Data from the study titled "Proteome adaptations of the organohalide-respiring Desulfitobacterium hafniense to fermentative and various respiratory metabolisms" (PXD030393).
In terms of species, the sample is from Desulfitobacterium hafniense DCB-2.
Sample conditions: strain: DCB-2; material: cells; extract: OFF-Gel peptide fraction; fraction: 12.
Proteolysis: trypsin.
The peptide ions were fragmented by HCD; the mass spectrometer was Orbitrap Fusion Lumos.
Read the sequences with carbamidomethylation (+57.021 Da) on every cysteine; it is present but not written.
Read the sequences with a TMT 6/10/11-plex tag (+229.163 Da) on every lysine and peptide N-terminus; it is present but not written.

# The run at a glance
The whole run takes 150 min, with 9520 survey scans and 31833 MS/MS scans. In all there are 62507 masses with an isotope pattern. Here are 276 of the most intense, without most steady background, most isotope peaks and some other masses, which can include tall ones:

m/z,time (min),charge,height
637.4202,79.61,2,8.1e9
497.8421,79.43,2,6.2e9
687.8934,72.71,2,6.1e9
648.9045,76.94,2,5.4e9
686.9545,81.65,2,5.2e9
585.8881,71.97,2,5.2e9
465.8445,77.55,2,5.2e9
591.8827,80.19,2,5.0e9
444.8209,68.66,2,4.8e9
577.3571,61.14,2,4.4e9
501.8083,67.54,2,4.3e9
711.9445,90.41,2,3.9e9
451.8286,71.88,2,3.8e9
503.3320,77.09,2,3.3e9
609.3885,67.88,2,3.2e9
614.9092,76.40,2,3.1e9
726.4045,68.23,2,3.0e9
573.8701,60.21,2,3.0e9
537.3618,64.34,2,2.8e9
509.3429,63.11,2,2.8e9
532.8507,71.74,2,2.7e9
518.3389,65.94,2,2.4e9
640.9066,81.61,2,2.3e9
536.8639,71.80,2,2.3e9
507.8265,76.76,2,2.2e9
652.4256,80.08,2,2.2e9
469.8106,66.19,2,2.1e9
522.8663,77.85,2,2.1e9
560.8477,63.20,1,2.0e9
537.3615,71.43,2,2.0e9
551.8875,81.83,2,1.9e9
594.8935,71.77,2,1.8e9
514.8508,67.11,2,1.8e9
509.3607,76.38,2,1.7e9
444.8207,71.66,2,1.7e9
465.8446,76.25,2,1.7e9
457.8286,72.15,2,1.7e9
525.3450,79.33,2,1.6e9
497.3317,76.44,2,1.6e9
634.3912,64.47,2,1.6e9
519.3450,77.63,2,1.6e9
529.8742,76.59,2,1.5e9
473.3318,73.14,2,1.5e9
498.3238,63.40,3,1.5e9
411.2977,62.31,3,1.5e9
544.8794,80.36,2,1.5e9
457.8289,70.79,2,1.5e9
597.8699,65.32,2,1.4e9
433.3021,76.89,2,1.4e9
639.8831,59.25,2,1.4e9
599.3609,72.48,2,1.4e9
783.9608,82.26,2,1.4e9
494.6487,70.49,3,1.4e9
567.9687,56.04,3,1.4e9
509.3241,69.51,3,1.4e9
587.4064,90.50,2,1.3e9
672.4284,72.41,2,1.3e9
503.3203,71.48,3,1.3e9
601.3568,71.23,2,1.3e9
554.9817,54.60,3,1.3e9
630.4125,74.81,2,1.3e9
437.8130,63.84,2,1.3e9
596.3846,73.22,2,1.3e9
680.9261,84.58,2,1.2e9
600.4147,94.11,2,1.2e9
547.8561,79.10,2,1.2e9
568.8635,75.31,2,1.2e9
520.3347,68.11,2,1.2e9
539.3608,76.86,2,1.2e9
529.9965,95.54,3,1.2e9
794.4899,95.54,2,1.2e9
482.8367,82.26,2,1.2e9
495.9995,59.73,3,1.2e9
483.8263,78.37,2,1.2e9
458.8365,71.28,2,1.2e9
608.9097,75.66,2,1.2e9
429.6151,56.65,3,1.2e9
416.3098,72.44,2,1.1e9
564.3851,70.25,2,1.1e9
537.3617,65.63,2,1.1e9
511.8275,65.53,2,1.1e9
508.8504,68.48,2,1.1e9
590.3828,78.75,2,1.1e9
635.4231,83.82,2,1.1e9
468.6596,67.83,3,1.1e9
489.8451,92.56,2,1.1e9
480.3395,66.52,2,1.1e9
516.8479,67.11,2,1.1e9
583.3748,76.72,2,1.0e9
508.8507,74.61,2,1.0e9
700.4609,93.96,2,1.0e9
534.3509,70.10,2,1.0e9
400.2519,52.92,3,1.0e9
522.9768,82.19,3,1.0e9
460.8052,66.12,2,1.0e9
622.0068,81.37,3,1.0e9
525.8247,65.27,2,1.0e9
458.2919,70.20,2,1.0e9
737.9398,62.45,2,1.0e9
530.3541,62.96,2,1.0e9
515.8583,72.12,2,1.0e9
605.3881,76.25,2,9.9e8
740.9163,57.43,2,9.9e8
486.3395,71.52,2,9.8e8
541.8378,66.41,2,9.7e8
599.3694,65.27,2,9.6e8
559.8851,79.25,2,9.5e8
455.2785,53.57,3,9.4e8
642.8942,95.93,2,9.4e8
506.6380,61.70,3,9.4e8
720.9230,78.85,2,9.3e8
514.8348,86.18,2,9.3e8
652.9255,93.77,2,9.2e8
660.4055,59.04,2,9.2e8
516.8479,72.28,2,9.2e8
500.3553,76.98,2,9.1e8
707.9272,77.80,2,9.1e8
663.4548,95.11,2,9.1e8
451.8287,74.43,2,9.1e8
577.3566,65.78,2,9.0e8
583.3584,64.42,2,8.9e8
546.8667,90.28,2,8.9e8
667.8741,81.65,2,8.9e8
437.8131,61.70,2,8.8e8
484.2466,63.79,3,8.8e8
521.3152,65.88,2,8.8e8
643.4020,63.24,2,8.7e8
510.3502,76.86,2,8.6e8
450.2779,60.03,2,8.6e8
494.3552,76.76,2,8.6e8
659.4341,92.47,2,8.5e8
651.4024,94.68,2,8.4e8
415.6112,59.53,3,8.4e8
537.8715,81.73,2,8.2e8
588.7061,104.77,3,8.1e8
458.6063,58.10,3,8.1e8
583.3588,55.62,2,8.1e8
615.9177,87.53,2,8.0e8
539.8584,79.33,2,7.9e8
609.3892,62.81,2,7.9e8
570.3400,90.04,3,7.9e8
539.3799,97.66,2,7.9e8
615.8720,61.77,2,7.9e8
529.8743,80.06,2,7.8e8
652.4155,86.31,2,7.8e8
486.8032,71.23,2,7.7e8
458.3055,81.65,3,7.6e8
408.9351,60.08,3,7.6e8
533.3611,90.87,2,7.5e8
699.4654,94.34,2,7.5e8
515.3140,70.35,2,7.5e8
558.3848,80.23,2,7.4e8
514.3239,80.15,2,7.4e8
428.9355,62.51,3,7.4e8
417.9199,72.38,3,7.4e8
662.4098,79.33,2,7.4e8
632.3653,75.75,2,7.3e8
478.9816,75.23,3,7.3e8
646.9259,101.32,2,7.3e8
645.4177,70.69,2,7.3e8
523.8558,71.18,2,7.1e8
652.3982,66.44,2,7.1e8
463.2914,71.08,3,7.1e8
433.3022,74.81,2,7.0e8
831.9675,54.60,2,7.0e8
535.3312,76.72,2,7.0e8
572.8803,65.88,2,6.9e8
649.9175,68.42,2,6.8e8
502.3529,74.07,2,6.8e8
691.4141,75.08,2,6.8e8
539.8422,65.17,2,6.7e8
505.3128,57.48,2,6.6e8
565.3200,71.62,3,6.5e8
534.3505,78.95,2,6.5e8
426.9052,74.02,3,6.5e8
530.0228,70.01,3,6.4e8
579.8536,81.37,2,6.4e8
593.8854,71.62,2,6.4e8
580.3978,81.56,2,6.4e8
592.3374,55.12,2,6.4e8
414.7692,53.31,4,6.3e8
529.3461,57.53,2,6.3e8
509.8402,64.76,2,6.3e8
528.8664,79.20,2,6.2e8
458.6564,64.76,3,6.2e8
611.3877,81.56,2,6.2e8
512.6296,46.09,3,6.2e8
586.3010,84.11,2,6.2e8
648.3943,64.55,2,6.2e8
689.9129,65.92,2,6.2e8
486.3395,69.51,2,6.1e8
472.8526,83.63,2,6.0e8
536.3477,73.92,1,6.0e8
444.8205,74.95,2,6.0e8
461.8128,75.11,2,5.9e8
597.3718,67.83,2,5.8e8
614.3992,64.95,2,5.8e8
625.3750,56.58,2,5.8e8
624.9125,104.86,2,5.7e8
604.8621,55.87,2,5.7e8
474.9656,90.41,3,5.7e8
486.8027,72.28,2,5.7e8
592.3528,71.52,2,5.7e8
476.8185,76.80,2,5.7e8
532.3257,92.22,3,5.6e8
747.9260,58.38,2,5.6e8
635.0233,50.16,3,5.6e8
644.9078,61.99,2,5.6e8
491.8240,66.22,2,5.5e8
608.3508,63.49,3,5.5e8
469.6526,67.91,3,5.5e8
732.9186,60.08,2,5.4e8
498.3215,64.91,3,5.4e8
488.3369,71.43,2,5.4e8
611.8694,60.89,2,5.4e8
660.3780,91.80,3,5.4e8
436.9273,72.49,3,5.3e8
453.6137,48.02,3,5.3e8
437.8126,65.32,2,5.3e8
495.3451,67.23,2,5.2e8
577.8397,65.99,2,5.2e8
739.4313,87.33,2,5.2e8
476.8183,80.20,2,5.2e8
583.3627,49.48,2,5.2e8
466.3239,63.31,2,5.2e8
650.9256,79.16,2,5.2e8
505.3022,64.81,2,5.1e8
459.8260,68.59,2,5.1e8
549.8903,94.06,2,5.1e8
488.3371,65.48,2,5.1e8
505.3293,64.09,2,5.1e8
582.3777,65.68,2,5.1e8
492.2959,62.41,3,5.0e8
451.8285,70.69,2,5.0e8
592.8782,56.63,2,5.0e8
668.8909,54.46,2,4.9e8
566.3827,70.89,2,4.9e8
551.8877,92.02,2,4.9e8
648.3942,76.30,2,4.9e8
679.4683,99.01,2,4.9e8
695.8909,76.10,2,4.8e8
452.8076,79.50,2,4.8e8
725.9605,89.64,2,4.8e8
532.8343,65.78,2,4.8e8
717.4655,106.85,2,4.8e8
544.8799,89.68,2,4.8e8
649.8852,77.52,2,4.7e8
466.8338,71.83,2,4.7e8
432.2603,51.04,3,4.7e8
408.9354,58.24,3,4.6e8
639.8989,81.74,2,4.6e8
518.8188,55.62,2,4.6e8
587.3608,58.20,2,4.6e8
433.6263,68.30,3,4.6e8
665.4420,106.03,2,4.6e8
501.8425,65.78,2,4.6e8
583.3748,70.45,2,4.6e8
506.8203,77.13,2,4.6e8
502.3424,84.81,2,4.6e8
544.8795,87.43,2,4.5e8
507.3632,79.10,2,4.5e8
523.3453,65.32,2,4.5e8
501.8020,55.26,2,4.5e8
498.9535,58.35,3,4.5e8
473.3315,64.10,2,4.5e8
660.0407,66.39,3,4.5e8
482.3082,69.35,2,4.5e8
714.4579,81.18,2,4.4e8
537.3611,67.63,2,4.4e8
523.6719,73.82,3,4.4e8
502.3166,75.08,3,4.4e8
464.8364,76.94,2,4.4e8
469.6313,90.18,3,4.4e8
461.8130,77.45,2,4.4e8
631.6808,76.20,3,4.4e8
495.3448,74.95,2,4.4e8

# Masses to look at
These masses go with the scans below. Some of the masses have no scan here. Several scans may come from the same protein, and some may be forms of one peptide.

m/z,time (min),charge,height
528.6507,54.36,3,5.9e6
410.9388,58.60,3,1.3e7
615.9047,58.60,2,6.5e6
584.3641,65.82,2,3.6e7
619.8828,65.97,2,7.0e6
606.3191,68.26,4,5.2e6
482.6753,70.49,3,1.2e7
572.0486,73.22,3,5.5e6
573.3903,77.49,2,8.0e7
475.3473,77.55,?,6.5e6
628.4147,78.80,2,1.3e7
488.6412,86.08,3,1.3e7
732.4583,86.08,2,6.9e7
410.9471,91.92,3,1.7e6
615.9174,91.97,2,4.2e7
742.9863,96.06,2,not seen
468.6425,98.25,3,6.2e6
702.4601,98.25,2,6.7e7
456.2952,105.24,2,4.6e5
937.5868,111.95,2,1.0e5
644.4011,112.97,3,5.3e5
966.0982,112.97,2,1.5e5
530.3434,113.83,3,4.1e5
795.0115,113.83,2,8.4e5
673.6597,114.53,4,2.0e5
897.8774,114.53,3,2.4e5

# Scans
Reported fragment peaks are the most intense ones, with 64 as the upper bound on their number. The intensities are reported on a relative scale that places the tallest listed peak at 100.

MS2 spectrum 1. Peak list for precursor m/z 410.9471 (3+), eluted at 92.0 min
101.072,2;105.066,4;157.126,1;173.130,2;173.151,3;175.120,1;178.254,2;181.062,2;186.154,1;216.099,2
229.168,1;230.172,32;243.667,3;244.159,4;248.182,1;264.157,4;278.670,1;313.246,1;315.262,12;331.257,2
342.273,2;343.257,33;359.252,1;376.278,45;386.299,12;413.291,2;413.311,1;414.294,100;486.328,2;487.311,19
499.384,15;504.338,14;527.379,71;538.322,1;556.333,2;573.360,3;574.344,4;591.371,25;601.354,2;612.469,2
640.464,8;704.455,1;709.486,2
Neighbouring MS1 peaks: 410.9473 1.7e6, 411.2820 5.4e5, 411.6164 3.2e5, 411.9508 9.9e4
Interpreted peaks:
- y_1, 376.28
- y_2, 504.34
- y_3, 591.37
- y_4, 704.46
- b_1, 343.26
- b_2, 414.29
- b_3, 527.38
- b_4, 640.46
- y_1-NH3, 359.25
- y_2-H2O, 486.33
- y_2-NH3, 487.31
- y_2-NH3^2, 244.16
- y_3-H2O, 573.36
- y_3-NH3, 574.34
- b_5-H2O, 709.49
- a_1, 315.26
- a_2, 386.30
- a_3, 499.38
- a_4, 612.47
- int(SQ), 216.10
- imm Q, 101.07
- intact tag, 230.17
Candidate: LALLSQK [0.99]

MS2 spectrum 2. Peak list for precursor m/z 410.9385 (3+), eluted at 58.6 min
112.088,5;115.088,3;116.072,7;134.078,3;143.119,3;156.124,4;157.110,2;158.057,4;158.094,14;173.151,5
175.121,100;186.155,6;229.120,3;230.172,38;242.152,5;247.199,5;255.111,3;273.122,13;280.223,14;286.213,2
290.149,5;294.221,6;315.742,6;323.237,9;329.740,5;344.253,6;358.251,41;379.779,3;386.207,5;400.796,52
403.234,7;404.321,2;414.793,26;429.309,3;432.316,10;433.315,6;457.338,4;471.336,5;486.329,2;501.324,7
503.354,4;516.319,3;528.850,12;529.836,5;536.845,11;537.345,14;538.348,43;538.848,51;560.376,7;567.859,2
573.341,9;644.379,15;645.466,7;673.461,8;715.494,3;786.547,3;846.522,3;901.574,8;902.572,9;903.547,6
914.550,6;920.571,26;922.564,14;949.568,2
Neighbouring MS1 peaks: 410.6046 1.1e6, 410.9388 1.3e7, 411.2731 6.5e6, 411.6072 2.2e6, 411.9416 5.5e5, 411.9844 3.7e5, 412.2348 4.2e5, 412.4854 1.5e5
Interpreted peaks:
- y_1, 175.12
- y_2, 290.15
- y_3, 403.23
- y_4, 516.32
- y_5, 573.34
- y_6, 644.38
- b_1^2, 294.22
- b_2^2, 329.74
- b_3, 715.49
- b_3^2, 358.25
- b_4^2, 414.79
- b_5^2, 471.34
- b_6^2, 528.85
- y_1-H2O, 157.11
- y_1-NH3, 158.09
- y_2-NH3, 273.12
- y_3-NH3, 386.21
- int(AGI), 242.15
- imm R-NH3, 112.09
- intact tag, 230.17
Candidate: KAGIIDR [0.99]

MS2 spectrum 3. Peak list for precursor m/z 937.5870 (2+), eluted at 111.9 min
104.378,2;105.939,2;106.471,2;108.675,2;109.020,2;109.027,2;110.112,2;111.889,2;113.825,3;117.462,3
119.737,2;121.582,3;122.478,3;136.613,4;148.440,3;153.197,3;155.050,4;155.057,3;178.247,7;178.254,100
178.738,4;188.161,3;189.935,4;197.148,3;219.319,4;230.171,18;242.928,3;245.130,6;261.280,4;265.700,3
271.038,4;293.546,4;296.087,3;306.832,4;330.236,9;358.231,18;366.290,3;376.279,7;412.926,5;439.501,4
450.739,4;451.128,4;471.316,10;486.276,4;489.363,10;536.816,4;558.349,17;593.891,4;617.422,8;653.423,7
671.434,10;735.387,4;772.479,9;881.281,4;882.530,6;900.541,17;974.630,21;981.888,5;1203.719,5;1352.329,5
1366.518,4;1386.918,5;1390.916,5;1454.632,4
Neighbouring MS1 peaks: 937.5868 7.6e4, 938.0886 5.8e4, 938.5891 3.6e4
Interpreted peaks:
- y_1, 376.28
- y_2, 489.36
- y_3, 617.42
- y_6, 974.63
- b_1, 358.23
- b_2, 471.32
- b_3, 558.35
- b_4, 671.43
- b_5, 772.48
- b_6, 900.54
- b_4-H2O, 653.42
- b_6-H2O, 882.53
- a_1, 330.24
- int(QPFL), 486.28
- intact tag, 230.17
Candidate: QLSLTQPFLQIK [0.99]

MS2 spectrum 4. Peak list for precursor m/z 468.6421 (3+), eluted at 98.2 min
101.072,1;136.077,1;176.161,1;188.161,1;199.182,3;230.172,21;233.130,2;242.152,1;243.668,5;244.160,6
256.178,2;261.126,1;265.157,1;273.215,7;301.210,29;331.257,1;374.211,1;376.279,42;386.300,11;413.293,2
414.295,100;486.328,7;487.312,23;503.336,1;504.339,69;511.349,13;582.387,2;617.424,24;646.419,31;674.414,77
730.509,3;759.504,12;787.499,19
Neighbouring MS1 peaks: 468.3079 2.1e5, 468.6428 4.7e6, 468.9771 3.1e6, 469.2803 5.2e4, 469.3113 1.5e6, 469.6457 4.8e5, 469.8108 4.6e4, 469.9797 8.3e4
Interpreted peaks:
- y_1, 376.28
- y_2, 504.34
- y_3, 617.42
- y_4, 730.51
- b_1, 301.21
- b_2, 414.30
- b_3, 511.35
- b_4, 674.41
- b_5, 787.50
- y_2-H2O, 486.33
- y_2-NH3, 487.31
- y_2-NH3^2, 244.16
- a_1, 273.22
- a_2, 386.30
- a_4, 646.42
- a_5, 759.50
- int(PY-CO), 233.13
- int(IQ), 242.15
- int(PY), 261.13
- int(LPY), 374.21
- imm Q, 101.07
- imm Y, 136.08
- intact tag, 230.17
Candidate: ALPYLIQK [0.99]

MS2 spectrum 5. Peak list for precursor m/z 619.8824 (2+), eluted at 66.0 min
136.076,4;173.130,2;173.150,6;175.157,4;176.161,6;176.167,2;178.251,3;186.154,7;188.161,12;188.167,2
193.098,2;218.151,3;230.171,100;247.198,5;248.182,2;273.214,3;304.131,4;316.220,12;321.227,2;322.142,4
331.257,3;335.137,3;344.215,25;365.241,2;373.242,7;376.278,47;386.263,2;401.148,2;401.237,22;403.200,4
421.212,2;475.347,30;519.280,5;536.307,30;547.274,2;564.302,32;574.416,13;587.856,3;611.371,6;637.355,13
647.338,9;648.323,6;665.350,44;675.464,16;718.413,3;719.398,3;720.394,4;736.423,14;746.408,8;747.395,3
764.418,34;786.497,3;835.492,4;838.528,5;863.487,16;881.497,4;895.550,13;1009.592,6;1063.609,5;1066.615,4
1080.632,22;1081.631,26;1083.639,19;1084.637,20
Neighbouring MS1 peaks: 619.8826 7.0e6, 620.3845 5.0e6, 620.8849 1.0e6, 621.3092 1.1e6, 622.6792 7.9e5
Interpreted peaks:
- y_1, 376.28
- y_2, 475.35
- y_3, 574.42
- y_4, 675.46
- y_5, 838.53
- y_6, 895.55
- b_1, 344.22
- b_2, 401.24
- b_3, 564.30
- b_4, 665.35
- b_5, 764.42
- b_6, 863.49
- b_3-NH3, 547.27
- b_4-H2O, 647.34
- b_4-NH3, 648.32
- b_5-H2O, 746.41
- b_5-NH3, 747.40
- a_1, 316.22
- a_2, 373.24
- a_3, 536.31
- a_4, 637.36
- a_5, 736.42
- a_6, 835.49
- parent-NH3^2, 611.37
- int(GYT-H2O), 304.13
- int(GYT), 322.14
- int(GYTV), 421.21
- imm Y, 136.08
- intact tag, 230.17
Candidate: NGYTVVK [0.99]

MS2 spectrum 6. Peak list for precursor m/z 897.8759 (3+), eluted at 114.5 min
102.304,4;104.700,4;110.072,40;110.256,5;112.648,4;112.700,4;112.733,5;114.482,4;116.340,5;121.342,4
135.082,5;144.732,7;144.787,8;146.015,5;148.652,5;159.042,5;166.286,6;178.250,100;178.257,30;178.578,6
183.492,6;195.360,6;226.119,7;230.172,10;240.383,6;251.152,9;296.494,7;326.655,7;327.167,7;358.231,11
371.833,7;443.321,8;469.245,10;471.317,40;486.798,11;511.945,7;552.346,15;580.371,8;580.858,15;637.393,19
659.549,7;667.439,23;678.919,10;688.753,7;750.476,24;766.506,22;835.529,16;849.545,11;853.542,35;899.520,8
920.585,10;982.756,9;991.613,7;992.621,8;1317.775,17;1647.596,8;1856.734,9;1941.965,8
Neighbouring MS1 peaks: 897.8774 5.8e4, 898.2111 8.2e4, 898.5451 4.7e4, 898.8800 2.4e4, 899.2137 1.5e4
Interpreted peaks:
- y_3, 580.37
- y_4, 637.39
- y_5, 750.48
- y_6, 849.55
- y_7, 920.59
- y_8, 991.61
- y_11, 1317.78
- b_2, 358.23
- b_3, 471.32
- b_5, 667.44
- b_6, 766.51
- b_7, 853.54
- b_9^2, 552.35
- b_10^2, 580.86
- b_7-H2O, 835.53
- b_8-H2O^2, 486.80
- b_12-H2O^2, 678.92
- a_3, 443.32
- int(PQ), 226.12
- int(HL), 251.15
- int(TPQ), 327.17
- int(PQTAA), 469.25
- imm H, 110.07
- intact tag, 230.17
- y_8 M+1, 992.62
Candidate: AGIPVVSHLGLTPQTAAVLGGFK [0.99]

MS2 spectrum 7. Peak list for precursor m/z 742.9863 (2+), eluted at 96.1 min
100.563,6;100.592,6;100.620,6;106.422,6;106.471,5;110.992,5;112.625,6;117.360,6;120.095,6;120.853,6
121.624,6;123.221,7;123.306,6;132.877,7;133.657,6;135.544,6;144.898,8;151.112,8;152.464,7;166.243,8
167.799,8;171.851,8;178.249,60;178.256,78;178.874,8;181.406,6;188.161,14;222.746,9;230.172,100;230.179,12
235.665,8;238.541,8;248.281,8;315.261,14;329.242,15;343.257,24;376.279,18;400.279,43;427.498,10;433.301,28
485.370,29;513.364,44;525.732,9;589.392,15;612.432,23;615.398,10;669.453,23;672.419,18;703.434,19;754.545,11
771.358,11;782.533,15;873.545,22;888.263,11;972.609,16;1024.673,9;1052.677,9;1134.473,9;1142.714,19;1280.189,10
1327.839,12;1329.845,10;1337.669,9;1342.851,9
Interpreted peaks:
- y_1, 376.28
- y_2, 433.30
- y_4, 589.39
- y_5, 703.43
- y_7, 873.55
- y_8, 972.61
- y_10, 1142.71
- b_1, 343.26
- b_2, 400.28
- b_3, 513.36
- b_4, 612.43
- b_5, 669.45
- b_6, 782.53
- b_9, 1052.68
- a_1, 315.26
- a_3, 485.37
- a_6, 754.55
- a_9, 1024.67
- intact tag, 230.17
Candidate: IGIVGINGVGK [0.99]

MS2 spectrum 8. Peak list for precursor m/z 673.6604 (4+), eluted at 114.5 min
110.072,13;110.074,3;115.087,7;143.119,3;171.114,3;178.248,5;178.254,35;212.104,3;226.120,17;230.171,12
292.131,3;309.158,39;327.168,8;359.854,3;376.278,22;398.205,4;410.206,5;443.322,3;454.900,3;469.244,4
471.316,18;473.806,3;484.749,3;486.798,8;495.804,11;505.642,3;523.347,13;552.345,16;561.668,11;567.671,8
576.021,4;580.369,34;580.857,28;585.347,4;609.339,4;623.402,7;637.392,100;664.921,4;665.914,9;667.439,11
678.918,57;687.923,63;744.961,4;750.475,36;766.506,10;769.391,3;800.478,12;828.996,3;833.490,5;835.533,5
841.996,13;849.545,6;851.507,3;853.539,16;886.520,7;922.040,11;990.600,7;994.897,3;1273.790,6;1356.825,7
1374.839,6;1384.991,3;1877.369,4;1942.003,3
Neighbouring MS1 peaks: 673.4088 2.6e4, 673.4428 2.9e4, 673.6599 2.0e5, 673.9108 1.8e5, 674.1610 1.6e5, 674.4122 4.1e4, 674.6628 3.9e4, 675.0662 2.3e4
Same neutral mass as scan 6, in a different charge state and at about the same time. Shared peaks include scan 6's b_6, b_7, b_9^2, b_10^2, y_3, y_4, y_5 and y_6.
Interpreted peaks:
- y_1, 376.28
- y_2, 523.35
- y_3, 580.37
- y_4, 637.39
- y_5, 750.48
- y_6, 849.55
- y_15^2, 851.51
- b_3, 471.32
- b_5, 667.44
- b_6, 766.51
- b_7, 853.54
- b_8, 990.60
- b_8^2, 495.80
- b_9^2, 552.35
- b_10^2, 580.86
- b_11, 1273.79
- b_12, 1374.84
- b_12^2, 687.92
- b_14^2, 800.48
- b_16^2, 886.52
- b_17^2, 922.04
- b_7-H2O, 835.53
- b_8-H2O^2, 486.80
- b_12-H2O, 1356.83
- b_12-H2O^2, 678.92
- b_15-H2O^2, 842.00
- a_3, 443.32
- int(GI-CO), 143.12
- int(GI), 171.11
- int(PQ), 226.12
- int(TPQ-H2O), 309.16
- int(TPQ), 327.17
- int(PQTA), 398.21
- int(PQTAA), 469.24
- imm H, 110.07
- intact tag, 230.17
Candidate: AGIPVVSHLGLTPQTAAVLGGFK [0.99]

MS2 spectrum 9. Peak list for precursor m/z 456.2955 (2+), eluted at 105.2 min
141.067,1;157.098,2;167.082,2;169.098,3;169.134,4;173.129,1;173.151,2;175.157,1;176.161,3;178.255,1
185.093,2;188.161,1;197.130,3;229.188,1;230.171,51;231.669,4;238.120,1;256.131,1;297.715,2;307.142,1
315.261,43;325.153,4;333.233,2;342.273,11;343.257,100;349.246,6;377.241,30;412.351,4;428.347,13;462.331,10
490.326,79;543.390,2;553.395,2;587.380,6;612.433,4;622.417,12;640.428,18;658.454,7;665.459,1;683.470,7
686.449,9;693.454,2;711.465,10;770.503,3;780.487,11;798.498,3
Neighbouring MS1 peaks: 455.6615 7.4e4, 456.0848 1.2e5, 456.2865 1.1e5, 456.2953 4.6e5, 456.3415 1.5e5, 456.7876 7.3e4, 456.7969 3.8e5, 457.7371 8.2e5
Interpreted peaks: nothing assigned
Candidate: no confident match

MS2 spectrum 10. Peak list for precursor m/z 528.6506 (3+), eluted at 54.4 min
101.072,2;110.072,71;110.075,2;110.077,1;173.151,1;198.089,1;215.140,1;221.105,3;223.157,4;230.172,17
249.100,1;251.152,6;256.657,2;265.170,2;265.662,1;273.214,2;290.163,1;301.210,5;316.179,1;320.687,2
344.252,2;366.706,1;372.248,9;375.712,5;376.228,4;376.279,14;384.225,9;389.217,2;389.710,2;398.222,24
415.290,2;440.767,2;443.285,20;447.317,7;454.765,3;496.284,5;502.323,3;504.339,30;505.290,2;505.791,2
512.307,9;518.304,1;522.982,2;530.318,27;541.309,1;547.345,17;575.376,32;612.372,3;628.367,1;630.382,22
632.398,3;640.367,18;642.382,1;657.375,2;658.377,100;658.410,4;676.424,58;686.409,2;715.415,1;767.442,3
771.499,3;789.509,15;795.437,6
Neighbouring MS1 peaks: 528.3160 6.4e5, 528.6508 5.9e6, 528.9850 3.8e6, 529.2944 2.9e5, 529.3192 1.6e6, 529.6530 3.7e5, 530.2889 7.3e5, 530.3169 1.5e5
Interpreted peaks:
- y_1, 376.28
- y_2, 447.32
- y_3, 504.34
- y_4, 575.38
- y_5, 676.42
- y_6, 789.51
- b_1, 301.21
- b_2, 372.25
- b_3, 443.29
- b_4, 530.32
- b_5, 658.38
- b_6, 795.44
- b_6^2, 398.22
- b_7^2, 454.77
- b_8^2, 505.29
- y_5-H2O, 658.41
- y_6-H2O, 771.50
- b_4-H2O, 512.31
- b_5-H2O, 640.37
- b_6-H2O^2, 389.22
- b_6-NH3^2, 389.71
- b_8-H2O^2, 496.28
- a_1, 273.21
- a_2, 344.25
- a_3, 415.29
- a_4, 502.32
- a_5, 630.38
- a_6, 767.44
- int(LT), 215.14
- int(HL-CO), 223.16
- int(HL), 251.15
- imm Q, 101.07
- imm H, 110.07
- intact tag, 230.17
- b_8^2 M+1, 505.79
Candidate: AAASQHLTAGAK [0.99]

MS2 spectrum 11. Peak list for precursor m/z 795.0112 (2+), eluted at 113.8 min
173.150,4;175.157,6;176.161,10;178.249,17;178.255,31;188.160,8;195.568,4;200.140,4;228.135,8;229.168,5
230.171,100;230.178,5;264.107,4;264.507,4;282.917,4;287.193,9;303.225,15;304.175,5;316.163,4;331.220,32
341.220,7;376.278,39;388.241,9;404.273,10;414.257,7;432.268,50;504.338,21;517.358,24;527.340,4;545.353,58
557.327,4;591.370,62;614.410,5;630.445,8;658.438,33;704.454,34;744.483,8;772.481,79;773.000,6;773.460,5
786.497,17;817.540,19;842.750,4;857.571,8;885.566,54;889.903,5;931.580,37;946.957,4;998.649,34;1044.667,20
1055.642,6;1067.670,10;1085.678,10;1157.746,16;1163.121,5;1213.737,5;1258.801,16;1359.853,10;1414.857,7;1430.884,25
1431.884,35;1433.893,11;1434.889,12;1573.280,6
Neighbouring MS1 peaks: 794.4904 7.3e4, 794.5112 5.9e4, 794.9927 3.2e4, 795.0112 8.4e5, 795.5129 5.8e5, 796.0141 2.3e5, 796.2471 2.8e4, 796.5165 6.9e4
Interpreted peaks:
- y_1, 376.28
- y_2, 504.34
- y_3, 591.37
- y_4, 704.45
- y_5, 817.54
- y_6, 931.58
- y_7, 1044.67
- y_8, 1157.75
- y_9, 1258.80
- b_1, 331.22
- b_2, 432.27
- b_3, 545.35
- b_4, 658.44
- b_5, 772.48
- b_6, 885.57
- b_7, 998.65
- b_8, 1085.68
- b_9, 1213.74
- b_2-H2O, 414.26
- b_3-H2O, 527.34
- b_8-H2O, 1067.67
- a_1, 303.23
- a_2, 404.27
- a_3, 517.36
- a_4, 630.45
- a_5, 744.48
- a_6, 857.57
- parent-NH3^2, 786.50
- int(LN-CO), 200.14
- int(LN), 228.14
- int(LLN), 341.22
- intact tag, 230.17
Candidate: TTLLNLLSQK [0.99]

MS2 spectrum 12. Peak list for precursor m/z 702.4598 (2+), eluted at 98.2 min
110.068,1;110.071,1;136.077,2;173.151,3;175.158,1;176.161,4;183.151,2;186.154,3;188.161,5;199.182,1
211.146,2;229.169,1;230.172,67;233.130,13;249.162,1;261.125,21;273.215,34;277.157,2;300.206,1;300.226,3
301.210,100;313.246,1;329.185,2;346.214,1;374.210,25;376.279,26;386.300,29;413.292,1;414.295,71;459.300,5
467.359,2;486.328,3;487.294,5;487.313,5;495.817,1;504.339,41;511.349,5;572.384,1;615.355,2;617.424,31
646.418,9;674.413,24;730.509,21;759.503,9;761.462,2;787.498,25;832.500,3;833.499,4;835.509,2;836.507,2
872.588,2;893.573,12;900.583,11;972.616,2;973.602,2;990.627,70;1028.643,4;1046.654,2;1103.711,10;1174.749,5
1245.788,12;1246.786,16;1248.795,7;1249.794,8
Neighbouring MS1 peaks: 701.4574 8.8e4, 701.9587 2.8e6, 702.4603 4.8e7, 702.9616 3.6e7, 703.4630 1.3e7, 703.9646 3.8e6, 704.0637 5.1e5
The same neutral mass as scan 4, at another charge and at about the same time. Recurring here: scan 4's b_2, b_3, b_4, b_5, y_1, y_2, y_3 and y_4.
Interpreted peaks:
- y_1, 376.28
- y_2, 504.34
- y_3, 617.42
- y_4, 730.51
- y_5, 893.57
- y_6, 990.63
- y_6^2, 495.82
- y_7, 1103.71
- b_1, 301.21
- b_2, 414.30
- b_3, 511.35
- b_4, 674.41
- b_5, 787.50
- b_6, 900.58
- b_7, 1028.64
- y_2-H2O, 486.33
- y_2-NH3, 487.31
- y_6-NH3, 973.60
- a_1, 273.22
- a_2, 386.30
- a_4, 646.42
- a_5, 759.50
- a_6, 872.59
- int(LP-CO), 183.15
- int(LP), 211.15
- int(PY-CO), 233.13
- int(YL-CO), 249.16
- int(PY), 261.13
- int(YL), 277.16
- int(LPY), 374.21
- int(LPYL), 487.29
- int(PYLIQ), 615.36
- imm Y, 136.08
- intact tag, 230.17
Candidate: ALPYLIQK [0.99]

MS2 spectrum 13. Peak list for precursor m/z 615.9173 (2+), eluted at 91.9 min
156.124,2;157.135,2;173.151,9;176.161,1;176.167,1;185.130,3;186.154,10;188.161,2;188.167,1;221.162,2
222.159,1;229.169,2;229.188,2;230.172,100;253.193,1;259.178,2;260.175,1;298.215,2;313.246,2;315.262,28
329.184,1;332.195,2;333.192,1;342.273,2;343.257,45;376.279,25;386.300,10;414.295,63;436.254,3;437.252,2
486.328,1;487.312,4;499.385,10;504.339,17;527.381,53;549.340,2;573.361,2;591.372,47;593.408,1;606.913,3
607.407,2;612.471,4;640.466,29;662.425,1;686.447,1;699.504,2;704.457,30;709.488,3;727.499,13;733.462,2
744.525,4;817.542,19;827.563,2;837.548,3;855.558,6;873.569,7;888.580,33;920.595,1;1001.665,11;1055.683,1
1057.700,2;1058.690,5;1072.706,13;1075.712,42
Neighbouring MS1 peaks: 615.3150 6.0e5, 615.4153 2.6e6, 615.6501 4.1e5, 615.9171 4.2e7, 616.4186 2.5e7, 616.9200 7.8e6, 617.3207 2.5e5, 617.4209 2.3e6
The same neutral mass as scan 1, at another charge and at about the same time. Shared peaks include scan 1's b_1, b_2, b_3, b_4, y_1, y_2, y_3 and y_4.
Interpreted peaks:
- y_1, 376.28
- y_2, 504.34
- y_3, 591.37
- y_4, 704.46
- y_5, 817.54
- y_6, 888.58
- b_1, 343.26
- b_2, 414.30
- b_3, 527.38
- b_4, 640.47
- b_5, 727.50
- b_6, 855.56
- y_2-H2O, 486.33
- y_2-NH3, 487.31
- y_3-H2O, 573.36
- y_4-H2O, 686.45
- b_5-H2O, 709.49
- b_6-H2O, 837.55
- a_1, 315.26
- a_2, 386.30
- a_3, 499.39
- a_4, 612.47
- a_5, 699.50
- a_6, 827.56
- parent-H2O^2, 606.91
- parent-NH3^2, 607.41
- int(AL-CO), 157.14
- int(AL), 185.13
- int(ALL), 298.22
- int(LSQ), 329.18
- intact tag, 230.17
Candidate: LALLSQK [0.99]

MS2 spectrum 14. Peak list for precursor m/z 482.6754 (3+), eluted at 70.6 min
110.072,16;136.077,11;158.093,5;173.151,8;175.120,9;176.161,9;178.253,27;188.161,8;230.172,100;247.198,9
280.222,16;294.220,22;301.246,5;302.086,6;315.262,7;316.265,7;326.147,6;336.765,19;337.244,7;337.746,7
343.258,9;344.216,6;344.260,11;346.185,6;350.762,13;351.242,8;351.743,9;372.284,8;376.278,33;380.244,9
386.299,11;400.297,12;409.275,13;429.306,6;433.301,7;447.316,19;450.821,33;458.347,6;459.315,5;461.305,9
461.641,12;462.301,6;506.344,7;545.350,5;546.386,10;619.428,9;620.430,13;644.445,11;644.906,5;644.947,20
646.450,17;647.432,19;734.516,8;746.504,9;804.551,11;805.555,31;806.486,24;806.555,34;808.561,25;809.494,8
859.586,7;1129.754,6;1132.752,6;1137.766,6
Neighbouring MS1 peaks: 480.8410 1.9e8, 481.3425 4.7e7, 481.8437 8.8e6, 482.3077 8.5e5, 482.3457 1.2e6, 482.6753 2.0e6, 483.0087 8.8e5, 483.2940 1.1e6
Interpreted peaks:
- y_1, 376.28
- y_2, 447.32
- y_3, 546.39
- y_4, 647.43
- y_5, 746.50
- y_6, 859.59
- b_1^2, 294.22
- b_2^2, 350.76
- b_3^2, 400.30
- b_4^2, 450.82
- y_2-H2O, 429.31
- intact tag, 230.17
Candidate: KLVTVAK [0.99]

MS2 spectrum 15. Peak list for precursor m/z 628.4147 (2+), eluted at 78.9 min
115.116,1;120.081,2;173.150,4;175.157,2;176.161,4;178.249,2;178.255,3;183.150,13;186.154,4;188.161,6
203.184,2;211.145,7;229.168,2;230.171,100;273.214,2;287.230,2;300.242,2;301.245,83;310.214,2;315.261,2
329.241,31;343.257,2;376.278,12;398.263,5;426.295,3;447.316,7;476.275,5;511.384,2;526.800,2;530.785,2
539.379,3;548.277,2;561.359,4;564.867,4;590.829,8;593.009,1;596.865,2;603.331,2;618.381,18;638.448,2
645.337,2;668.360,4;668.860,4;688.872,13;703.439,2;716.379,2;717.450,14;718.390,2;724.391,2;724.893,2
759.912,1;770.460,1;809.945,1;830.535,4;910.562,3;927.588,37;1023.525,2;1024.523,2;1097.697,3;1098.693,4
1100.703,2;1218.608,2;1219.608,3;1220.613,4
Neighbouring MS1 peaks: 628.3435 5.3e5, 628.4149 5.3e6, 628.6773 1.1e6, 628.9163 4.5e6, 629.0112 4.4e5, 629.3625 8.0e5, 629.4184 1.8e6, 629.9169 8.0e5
Interpreted peaks:
- y_1, 376.28
- y_2, 447.32
- y_3, 561.36
- y_4, 618.38
- y_5, 717.45
- y_6, 830.54
- y_7, 927.59
- b_1, 329.24
- b_2, 426.30
- b_3, 539.38
- b_4, 638.45
- y_7-NH3, 910.56
- a_1, 301.25
- a_3, 511.38
- int(PI-CO), 183.15
- int(PI), 211.15
- int(PIV), 310.21
- intact tag, 230.17
Candidate: VPIVGNAK [0.99]

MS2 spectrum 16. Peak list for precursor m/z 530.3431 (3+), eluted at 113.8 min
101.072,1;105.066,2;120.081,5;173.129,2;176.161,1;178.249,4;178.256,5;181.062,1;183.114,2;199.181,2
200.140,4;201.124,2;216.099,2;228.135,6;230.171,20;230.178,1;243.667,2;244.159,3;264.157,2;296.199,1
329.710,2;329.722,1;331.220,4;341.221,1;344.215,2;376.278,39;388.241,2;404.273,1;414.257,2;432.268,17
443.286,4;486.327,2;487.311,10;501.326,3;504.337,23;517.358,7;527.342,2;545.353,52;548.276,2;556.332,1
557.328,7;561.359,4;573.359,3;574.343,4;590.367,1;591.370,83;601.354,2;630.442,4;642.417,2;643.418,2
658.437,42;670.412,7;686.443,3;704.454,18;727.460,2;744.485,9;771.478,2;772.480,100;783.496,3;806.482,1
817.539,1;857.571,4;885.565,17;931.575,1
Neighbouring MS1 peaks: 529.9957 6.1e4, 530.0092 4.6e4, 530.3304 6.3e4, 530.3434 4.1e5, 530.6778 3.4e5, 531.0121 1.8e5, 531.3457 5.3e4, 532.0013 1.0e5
The same neutral mass as scan 11, at another charge and at about the same time. Shared peaks include scan 11's b_5, b_6, y_1, y_2, y_3, y_4, y_5 and y_6.
Interpreted peaks:
- y_1, 376.28
- y_2, 504.34
- y_3, 591.37
- y_4, 704.45
- y_5, 817.54
- y_6, 931.58
- b_1, 331.22
- b_2, 432.27
- b_3, 545.35
- b_4, 658.44
- b_5, 772.48
- b_6, 885.57
- y_2-H2O, 486.33
- y_2-NH3, 487.31
- y_2-NH3^2, 244.16
- y_3-H2O, 573.36
- y_3-NH3, 574.34
- y_4-H2O, 686.44
- y_4-NH3^2, 344.22
- b_2-H2O, 414.26
- b_3-H2O, 527.34
- a_2, 404.27
- a_3, 517.36
- a_4, 630.44
- a_5, 744.49
- a_6, 857.57
- int(LS-CO), 173.13
- int(LS-H2O), 183.11
- int(LN-CO), 200.14
- int(LS), 201.12
- int(SQ), 216.10
- int(LN), 228.14
- int(LLN), 341.22
- imm Q, 101.07
- intact tag, 230.17
Candidate: TTLLNLLSQK [0.99]
Likely interfering peptide: NVNLIFPGQK (3+, m/z 530.00): b_2 443.29, b_3 557.33, y_3 561.36, b_4 670.41, b_5 783.50

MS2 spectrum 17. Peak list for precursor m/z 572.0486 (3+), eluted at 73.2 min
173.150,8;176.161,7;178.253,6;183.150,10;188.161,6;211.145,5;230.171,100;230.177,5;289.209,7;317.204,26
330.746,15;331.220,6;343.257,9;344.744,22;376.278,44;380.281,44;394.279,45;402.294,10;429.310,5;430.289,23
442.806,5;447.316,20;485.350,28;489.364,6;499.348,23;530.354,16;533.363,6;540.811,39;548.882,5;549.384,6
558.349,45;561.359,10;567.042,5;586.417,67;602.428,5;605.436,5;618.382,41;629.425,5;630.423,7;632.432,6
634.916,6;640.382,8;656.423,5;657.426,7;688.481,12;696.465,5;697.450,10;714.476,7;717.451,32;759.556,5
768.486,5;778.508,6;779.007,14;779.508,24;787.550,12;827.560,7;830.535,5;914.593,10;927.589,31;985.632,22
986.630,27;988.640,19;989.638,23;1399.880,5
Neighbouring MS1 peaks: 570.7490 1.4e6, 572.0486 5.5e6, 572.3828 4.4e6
Compared with scan 15, this peptide measures about 458.31 Da heavier. Shared peaks include scan 15's y_1, y_2, y_3, y_4, y_5, y_6 and y_7. Shifted by that mass: scan 15's b_1 to 787.55 (b_3 here).
Interpreted peaks:
- y_1, 376.28
- y_2, 447.32
- y_3, 561.36
- y_4, 618.38
- y_5, 717.45
- y_6, 830.54
- y_7, 927.59
- b_1, 331.22
- b_2, 688.48
- b_2^2, 344.74
- b_3, 787.55
- b_3^2, 394.28
- b_4^2, 442.81
- b_5^2, 499.35
- b_6^2, 548.88
- y_2-NH3, 430.29
- a_3, 759.56
- intact tag, 230.17
- b_6^2 M+1, 549.38
Candidate: TKVPIVGNAK [0.99]

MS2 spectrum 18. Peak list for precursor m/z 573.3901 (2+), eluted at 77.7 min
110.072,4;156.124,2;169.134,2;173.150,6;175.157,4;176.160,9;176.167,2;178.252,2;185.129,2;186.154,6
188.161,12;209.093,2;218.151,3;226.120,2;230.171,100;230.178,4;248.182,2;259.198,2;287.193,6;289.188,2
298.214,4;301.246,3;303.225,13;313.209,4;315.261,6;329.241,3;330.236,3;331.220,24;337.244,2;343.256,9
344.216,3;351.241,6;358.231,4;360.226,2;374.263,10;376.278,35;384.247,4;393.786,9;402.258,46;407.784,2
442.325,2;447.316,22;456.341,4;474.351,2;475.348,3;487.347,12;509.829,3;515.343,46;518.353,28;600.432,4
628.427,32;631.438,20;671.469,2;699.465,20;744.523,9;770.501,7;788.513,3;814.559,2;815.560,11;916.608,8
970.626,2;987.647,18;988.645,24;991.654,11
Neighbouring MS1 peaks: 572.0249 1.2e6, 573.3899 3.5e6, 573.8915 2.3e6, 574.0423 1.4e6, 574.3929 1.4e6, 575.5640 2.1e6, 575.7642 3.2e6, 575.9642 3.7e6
Interpreted peaks:
- y_1, 376.28
- y_2, 447.32
- y_3, 518.35
- y_4, 631.44
- y_5, 744.52
- y_6, 815.56
- b_1, 331.22
- b_2, 402.26
- b_3, 515.34
- b_4, 628.43
- b_5, 699.47
- b_6, 770.50
- b_2-H2O, 384.25
- a_1, 303.23
- a_2, 374.26
- a_3, 487.35
- a_4, 600.43
- a_5, 671.47
- int(AL), 185.13
- int(ALL), 298.21
- intact tag, 230.17
Candidate: TALLAAK [0.99]

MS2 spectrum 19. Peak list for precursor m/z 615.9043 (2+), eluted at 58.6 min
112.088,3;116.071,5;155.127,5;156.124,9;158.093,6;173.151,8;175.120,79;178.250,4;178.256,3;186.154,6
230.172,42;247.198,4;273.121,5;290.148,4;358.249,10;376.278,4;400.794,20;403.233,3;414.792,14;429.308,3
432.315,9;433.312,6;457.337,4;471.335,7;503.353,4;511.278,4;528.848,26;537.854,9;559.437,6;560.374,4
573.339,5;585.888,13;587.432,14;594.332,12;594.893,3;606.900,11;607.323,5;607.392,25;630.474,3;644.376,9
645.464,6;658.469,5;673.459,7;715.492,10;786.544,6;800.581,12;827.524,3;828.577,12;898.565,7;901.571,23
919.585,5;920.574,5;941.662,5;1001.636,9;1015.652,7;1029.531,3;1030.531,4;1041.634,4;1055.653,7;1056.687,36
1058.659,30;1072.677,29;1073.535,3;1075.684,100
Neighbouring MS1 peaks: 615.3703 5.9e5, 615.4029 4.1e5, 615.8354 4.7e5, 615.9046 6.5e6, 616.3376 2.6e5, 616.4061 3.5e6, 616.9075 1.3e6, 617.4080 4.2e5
The same neutral mass as scan 2, at another charge and at about the same time. The peaks in common include that scan's b_4^2, b_5^2, b_6^2, y_1, y_2, y_3, y_5 and y_6.
Interpreted peaks:
- y_1, 175.12
- y_2, 290.15
- y_3, 403.23
- y_5, 573.34
- y_6, 644.38
- b_1, 587.43
- b_2, 658.47
- b_3, 715.49
- b_4, 828.58
- b_4^2, 414.79
- b_5, 941.66
- b_5^2, 471.34
- b_6, 1056.69
- b_6^2, 528.85
- y_1-NH3, 158.09
- y_2-NH3, 273.12
- a_1, 559.44
- a_2, 630.47
- a_4, 800.58
- parent-H2O^2, 606.90
- parent-NH3^2, 607.39
- imm R-NH3, 112.09
- intact tag, 230.17
Candidate: KAGIIDR [0.99]

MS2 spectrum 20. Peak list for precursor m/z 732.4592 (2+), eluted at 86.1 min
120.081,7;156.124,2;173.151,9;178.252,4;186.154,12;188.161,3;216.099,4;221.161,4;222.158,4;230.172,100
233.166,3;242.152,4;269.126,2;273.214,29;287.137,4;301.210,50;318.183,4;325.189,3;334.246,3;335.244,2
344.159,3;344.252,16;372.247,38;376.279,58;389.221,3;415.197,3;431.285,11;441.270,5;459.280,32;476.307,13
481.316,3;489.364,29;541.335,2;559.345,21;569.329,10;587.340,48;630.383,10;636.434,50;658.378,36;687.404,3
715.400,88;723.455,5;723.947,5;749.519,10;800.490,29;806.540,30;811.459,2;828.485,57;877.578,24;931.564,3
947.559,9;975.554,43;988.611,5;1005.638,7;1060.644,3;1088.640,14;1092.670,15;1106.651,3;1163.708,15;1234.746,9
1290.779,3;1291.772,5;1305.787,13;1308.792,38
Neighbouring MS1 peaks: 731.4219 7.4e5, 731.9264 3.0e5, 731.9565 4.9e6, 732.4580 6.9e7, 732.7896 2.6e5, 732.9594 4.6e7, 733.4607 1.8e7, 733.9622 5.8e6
Interpreted peaks:
- y_1, 376.28
- y_2, 489.36
- y_3, 636.43
- y_4, 749.52
- y_5, 806.54
- y_6, 877.58
- y_7, 1005.64
- y_8, 1092.67
- y_9, 1163.71
- b_1, 301.21
- b_2, 372.25
- b_3, 459.28
- b_4, 587.34
- b_5, 658.38
- b_6, 715.40
- b_7, 828.49
- b_8, 975.55
- b_9, 1088.64
- y_7-NH3, 988.61
- b_3-H2O, 441.27
- b_4-H2O, 569.33
- b_7-NH3, 811.46
- a_1, 273.21
- a_2, 344.25
- a_3, 431.29
- a_4, 559.35
- a_5, 630.38
- a_6, 687.40
- a_7, 800.49
- a_8, 947.56
- a_9, 1060.64
- parent-H2O^2, 723.46
- parent-NH3^2, 723.95
- int(SQ), 216.10
- int(AGI), 242.15
- int(ASQ-H2O), 269.13
- int(ASQ), 287.14
- int(GIF), 318.18
- int(SQAG), 344.16
- int(AGIF), 389.22
- imm F, 120.08
- intact tag, 230.17
Candidate: AASQAGIFIK [0.99]

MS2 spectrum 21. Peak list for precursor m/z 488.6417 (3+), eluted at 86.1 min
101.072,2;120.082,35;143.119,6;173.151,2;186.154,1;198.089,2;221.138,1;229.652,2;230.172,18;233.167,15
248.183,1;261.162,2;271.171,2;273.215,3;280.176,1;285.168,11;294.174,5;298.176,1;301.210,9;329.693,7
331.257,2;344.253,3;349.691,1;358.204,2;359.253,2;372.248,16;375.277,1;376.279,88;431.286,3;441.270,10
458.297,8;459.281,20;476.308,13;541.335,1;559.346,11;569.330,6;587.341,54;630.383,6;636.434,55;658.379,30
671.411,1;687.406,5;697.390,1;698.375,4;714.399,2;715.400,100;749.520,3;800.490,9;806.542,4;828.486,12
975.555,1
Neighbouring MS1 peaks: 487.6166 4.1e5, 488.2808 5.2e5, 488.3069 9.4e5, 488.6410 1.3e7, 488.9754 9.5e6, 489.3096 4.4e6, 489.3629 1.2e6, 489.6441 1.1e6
Same neutral mass as scan 20, at another charge and at about the same time. The peaks in common include scan 20's b_5, b_6, b_7, b_8, y_1, y_3, y_4 and y_5.
Interpreted peaks:
- y_1, 376.28
- y_3, 636.43
- y_4, 749.52
- y_5, 806.54
- b_1, 301.21
- b_2, 372.25
- b_3, 459.28
- b_4, 587.34
- b_5, 658.38
- b_6, 715.40
- b_7, 828.49
- b_8, 975.56
- y_1-NH3, 359.25
- b_3-H2O, 441.27
- b_4-H2O, 569.33
- b_6-H2O, 697.39
- b_6-NH3, 698.38
- a_1, 273.22
- a_2, 344.25
- a_3, 431.29
- a_4, 559.35
- a_5, 630.38
- a_6, 687.41
- a_7, 800.49
- int(IF-CO), 233.17
- int(IF), 261.16
- imm Q, 101.07
- imm F, 120.08
- intact tag, 230.17
Candidate: AASQAGIFIK [0.99]

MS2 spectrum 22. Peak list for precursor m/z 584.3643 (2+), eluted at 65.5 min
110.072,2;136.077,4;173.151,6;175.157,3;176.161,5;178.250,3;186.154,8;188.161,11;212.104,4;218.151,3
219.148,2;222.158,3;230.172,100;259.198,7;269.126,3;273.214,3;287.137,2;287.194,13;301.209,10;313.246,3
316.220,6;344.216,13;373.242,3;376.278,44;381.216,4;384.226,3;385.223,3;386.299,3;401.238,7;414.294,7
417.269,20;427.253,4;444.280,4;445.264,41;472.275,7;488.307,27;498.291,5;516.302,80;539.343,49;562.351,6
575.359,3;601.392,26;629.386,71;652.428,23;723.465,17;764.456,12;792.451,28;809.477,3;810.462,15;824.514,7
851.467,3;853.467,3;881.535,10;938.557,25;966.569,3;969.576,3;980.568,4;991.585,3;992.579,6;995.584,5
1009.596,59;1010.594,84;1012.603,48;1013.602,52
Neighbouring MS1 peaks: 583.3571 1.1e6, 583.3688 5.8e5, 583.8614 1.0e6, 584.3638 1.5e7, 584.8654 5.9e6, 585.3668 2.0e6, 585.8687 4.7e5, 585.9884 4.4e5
Interpreted peaks:
- y_1, 376.28
- y_2, 539.34
- y_3, 652.43
- y_4, 723.47
- y_5, 824.51
- y_6, 881.54
- b_1, 287.19
- b_2, 344.22
- b_3, 445.26
- b_4, 516.30
- b_5, 629.39
- b_6, 792.45
- b_3-H2O, 427.25
- b_4-H2O, 498.29
- a_1, 259.20
- a_2, 316.22
- a_3, 417.27
- a_4, 488.31
- a_5, 601.39
- a_6, 764.46
- parent-H2O^2, 575.36
- imm Y, 136.08
- intact tag, 230.17
Candidate: GGTALYK [0.99]

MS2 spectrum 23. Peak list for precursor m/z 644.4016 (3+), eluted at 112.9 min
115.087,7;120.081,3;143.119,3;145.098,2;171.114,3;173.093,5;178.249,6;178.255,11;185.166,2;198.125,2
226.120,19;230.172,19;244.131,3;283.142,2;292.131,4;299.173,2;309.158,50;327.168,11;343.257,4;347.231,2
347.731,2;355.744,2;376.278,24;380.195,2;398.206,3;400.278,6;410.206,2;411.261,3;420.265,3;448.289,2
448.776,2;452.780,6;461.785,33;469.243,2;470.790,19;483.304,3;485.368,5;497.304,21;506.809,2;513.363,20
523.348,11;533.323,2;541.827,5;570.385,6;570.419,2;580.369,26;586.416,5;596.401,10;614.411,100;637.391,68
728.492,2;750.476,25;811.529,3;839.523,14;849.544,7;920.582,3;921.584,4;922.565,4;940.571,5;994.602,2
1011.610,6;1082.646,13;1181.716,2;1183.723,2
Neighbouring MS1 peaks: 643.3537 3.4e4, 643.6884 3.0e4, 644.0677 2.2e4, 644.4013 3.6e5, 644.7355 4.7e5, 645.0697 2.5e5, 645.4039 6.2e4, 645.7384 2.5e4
Against scan 6, the neutral mass is about 760.42 Da lighter. Recurring here: that scan's y_3, y_4, y_5, y_6 and y_7.
Interpreted peaks:
- y_1, 376.28
- y_2, 523.35
- y_3, 580.37
- y_4, 637.39
- y_5, 750.48
- y_6, 849.54
- y_7, 920.58
- b_1, 343.26
- b_2, 400.28
- b_3, 513.36
- b_4, 614.41
- b_6, 839.52
- b_7, 940.57
- b_8, 1011.61
- b_9, 1082.65
- b_10, 1181.72
- b_4-H2O, 596.40
- b_7-H2O, 922.57
- a_3, 485.37
- a_4, 586.42
- a_6, 811.53
- int(GL-CO), 143.12
- int(TA-CO), 145.10
- int(GL), 171.11
- int(TA), 173.09
- int(PQ-CO), 198.13
- int(PQ), 226.12
- int(TAA), 244.13
- int(TPQ-H2O), 309.16
- int(TPQ), 327.17
- int(PQTA), 398.21
- int(PQTAA), 469.24
- imm F, 120.08
- intact tag, 230.17
Candidate: LGLTPQTAAVLGGFK [0.99]

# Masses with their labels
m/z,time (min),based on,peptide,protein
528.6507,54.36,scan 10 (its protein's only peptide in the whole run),AAASQHLTAGAK,Glyceraldehyde-3-phosphate dehydrogenase (B8FW51) (rests on one peptide)
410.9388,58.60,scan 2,KAGIIDR,Ferredoxin (B8FXA0)
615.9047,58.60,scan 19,KAGIIDR,Ferredoxin (B8FXA0)
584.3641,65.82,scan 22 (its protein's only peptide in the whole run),GGTALYK,Nucleotidyl transferase AbiEii/AbiGii toxin family protein (B8FXQ0) (rests on one peptide)
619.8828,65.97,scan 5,NGYTVVK,map
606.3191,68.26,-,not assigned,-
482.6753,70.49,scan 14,KLVTVAK,map
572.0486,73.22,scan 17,TKVPIVGNAK,Acetolactate synthase (B8FU96)
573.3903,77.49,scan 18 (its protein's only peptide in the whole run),TALLAAK,Agmatinase (B8FZG3) (rests on one peptide)
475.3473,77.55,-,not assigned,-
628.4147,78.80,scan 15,VPIVGNAK,Acetolactate synthase (B8FU96)
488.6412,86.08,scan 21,AASQAGIFIK,Ferredoxin (B8FXA0)
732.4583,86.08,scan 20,AASQAGIFIK,Ferredoxin (B8FXA0)
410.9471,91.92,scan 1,LALLSQK,Ferredoxin (B8FXA0)
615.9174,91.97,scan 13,LALLSQK,Ferredoxin (B8FXA0)
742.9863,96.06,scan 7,IGIVGINGVGK,ABC transporter related (B8FZS1)
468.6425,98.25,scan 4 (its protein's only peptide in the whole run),ALPYLIQK,pyridoxal kinase (B8FW67) (rests on one peptide)
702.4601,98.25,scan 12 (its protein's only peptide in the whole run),ALPYLIQK,pyridoxal kinase (B8FW67) (rests on one peptide)
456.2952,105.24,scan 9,not assigned,-
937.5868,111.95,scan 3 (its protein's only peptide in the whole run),QLSLTQPFLQIK,"Drug resistance transporter, EmrB/QacA subfamily (B8FPR8) (rests on one peptide)"
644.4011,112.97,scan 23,LGLTPQTAAVLGGFK,panB
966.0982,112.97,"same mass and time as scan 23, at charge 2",LGLTPQTAAVLGGFK,panB
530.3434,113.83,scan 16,TTLLNLLSQK,ABC transporter related (B8FZS1)
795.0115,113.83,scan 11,TTLLNLLSQK,ABC transporter related (B8FZS1)
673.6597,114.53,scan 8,AGIPVVSHLGLTPQTAAVLGGFK,panB
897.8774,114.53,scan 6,AGIPVVSHLGLTPQTAAVLGGFK,panB

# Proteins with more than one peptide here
- Scans 1, 2, 13, 19, 20 and 21: 3 peptides of Ferredoxin (Dhaf_2795, B8FXA0). These scans cover residues 26-35, 460-466 and 584-590 of its 638 residues.
- Scans 5 and 14: 2 peptides of Methionine aminopeptidase (map, B8FQ36). These scans cover residues 164-170 and 200-206 of its 291 residues.
- Scans 6, 8 and 23: 2 peptides of 3-methyl-2-oxobutanoate hydroxymethyltransferase (panB, B8G1S3). These scans cover residues 129-151 of its 278 residues.
- Scans 7, 11 and 16: 2 peptides of ABC transporter related (Dhaf_1085, B8FZS1). These scans cover residues 16-36 of its 534 residues.
- Scans 15 and 17: 2 peptides of Acetolactate synthase (Dhaf_2482, B8FU96). These scans cover residues 321-330 of its 561 residues.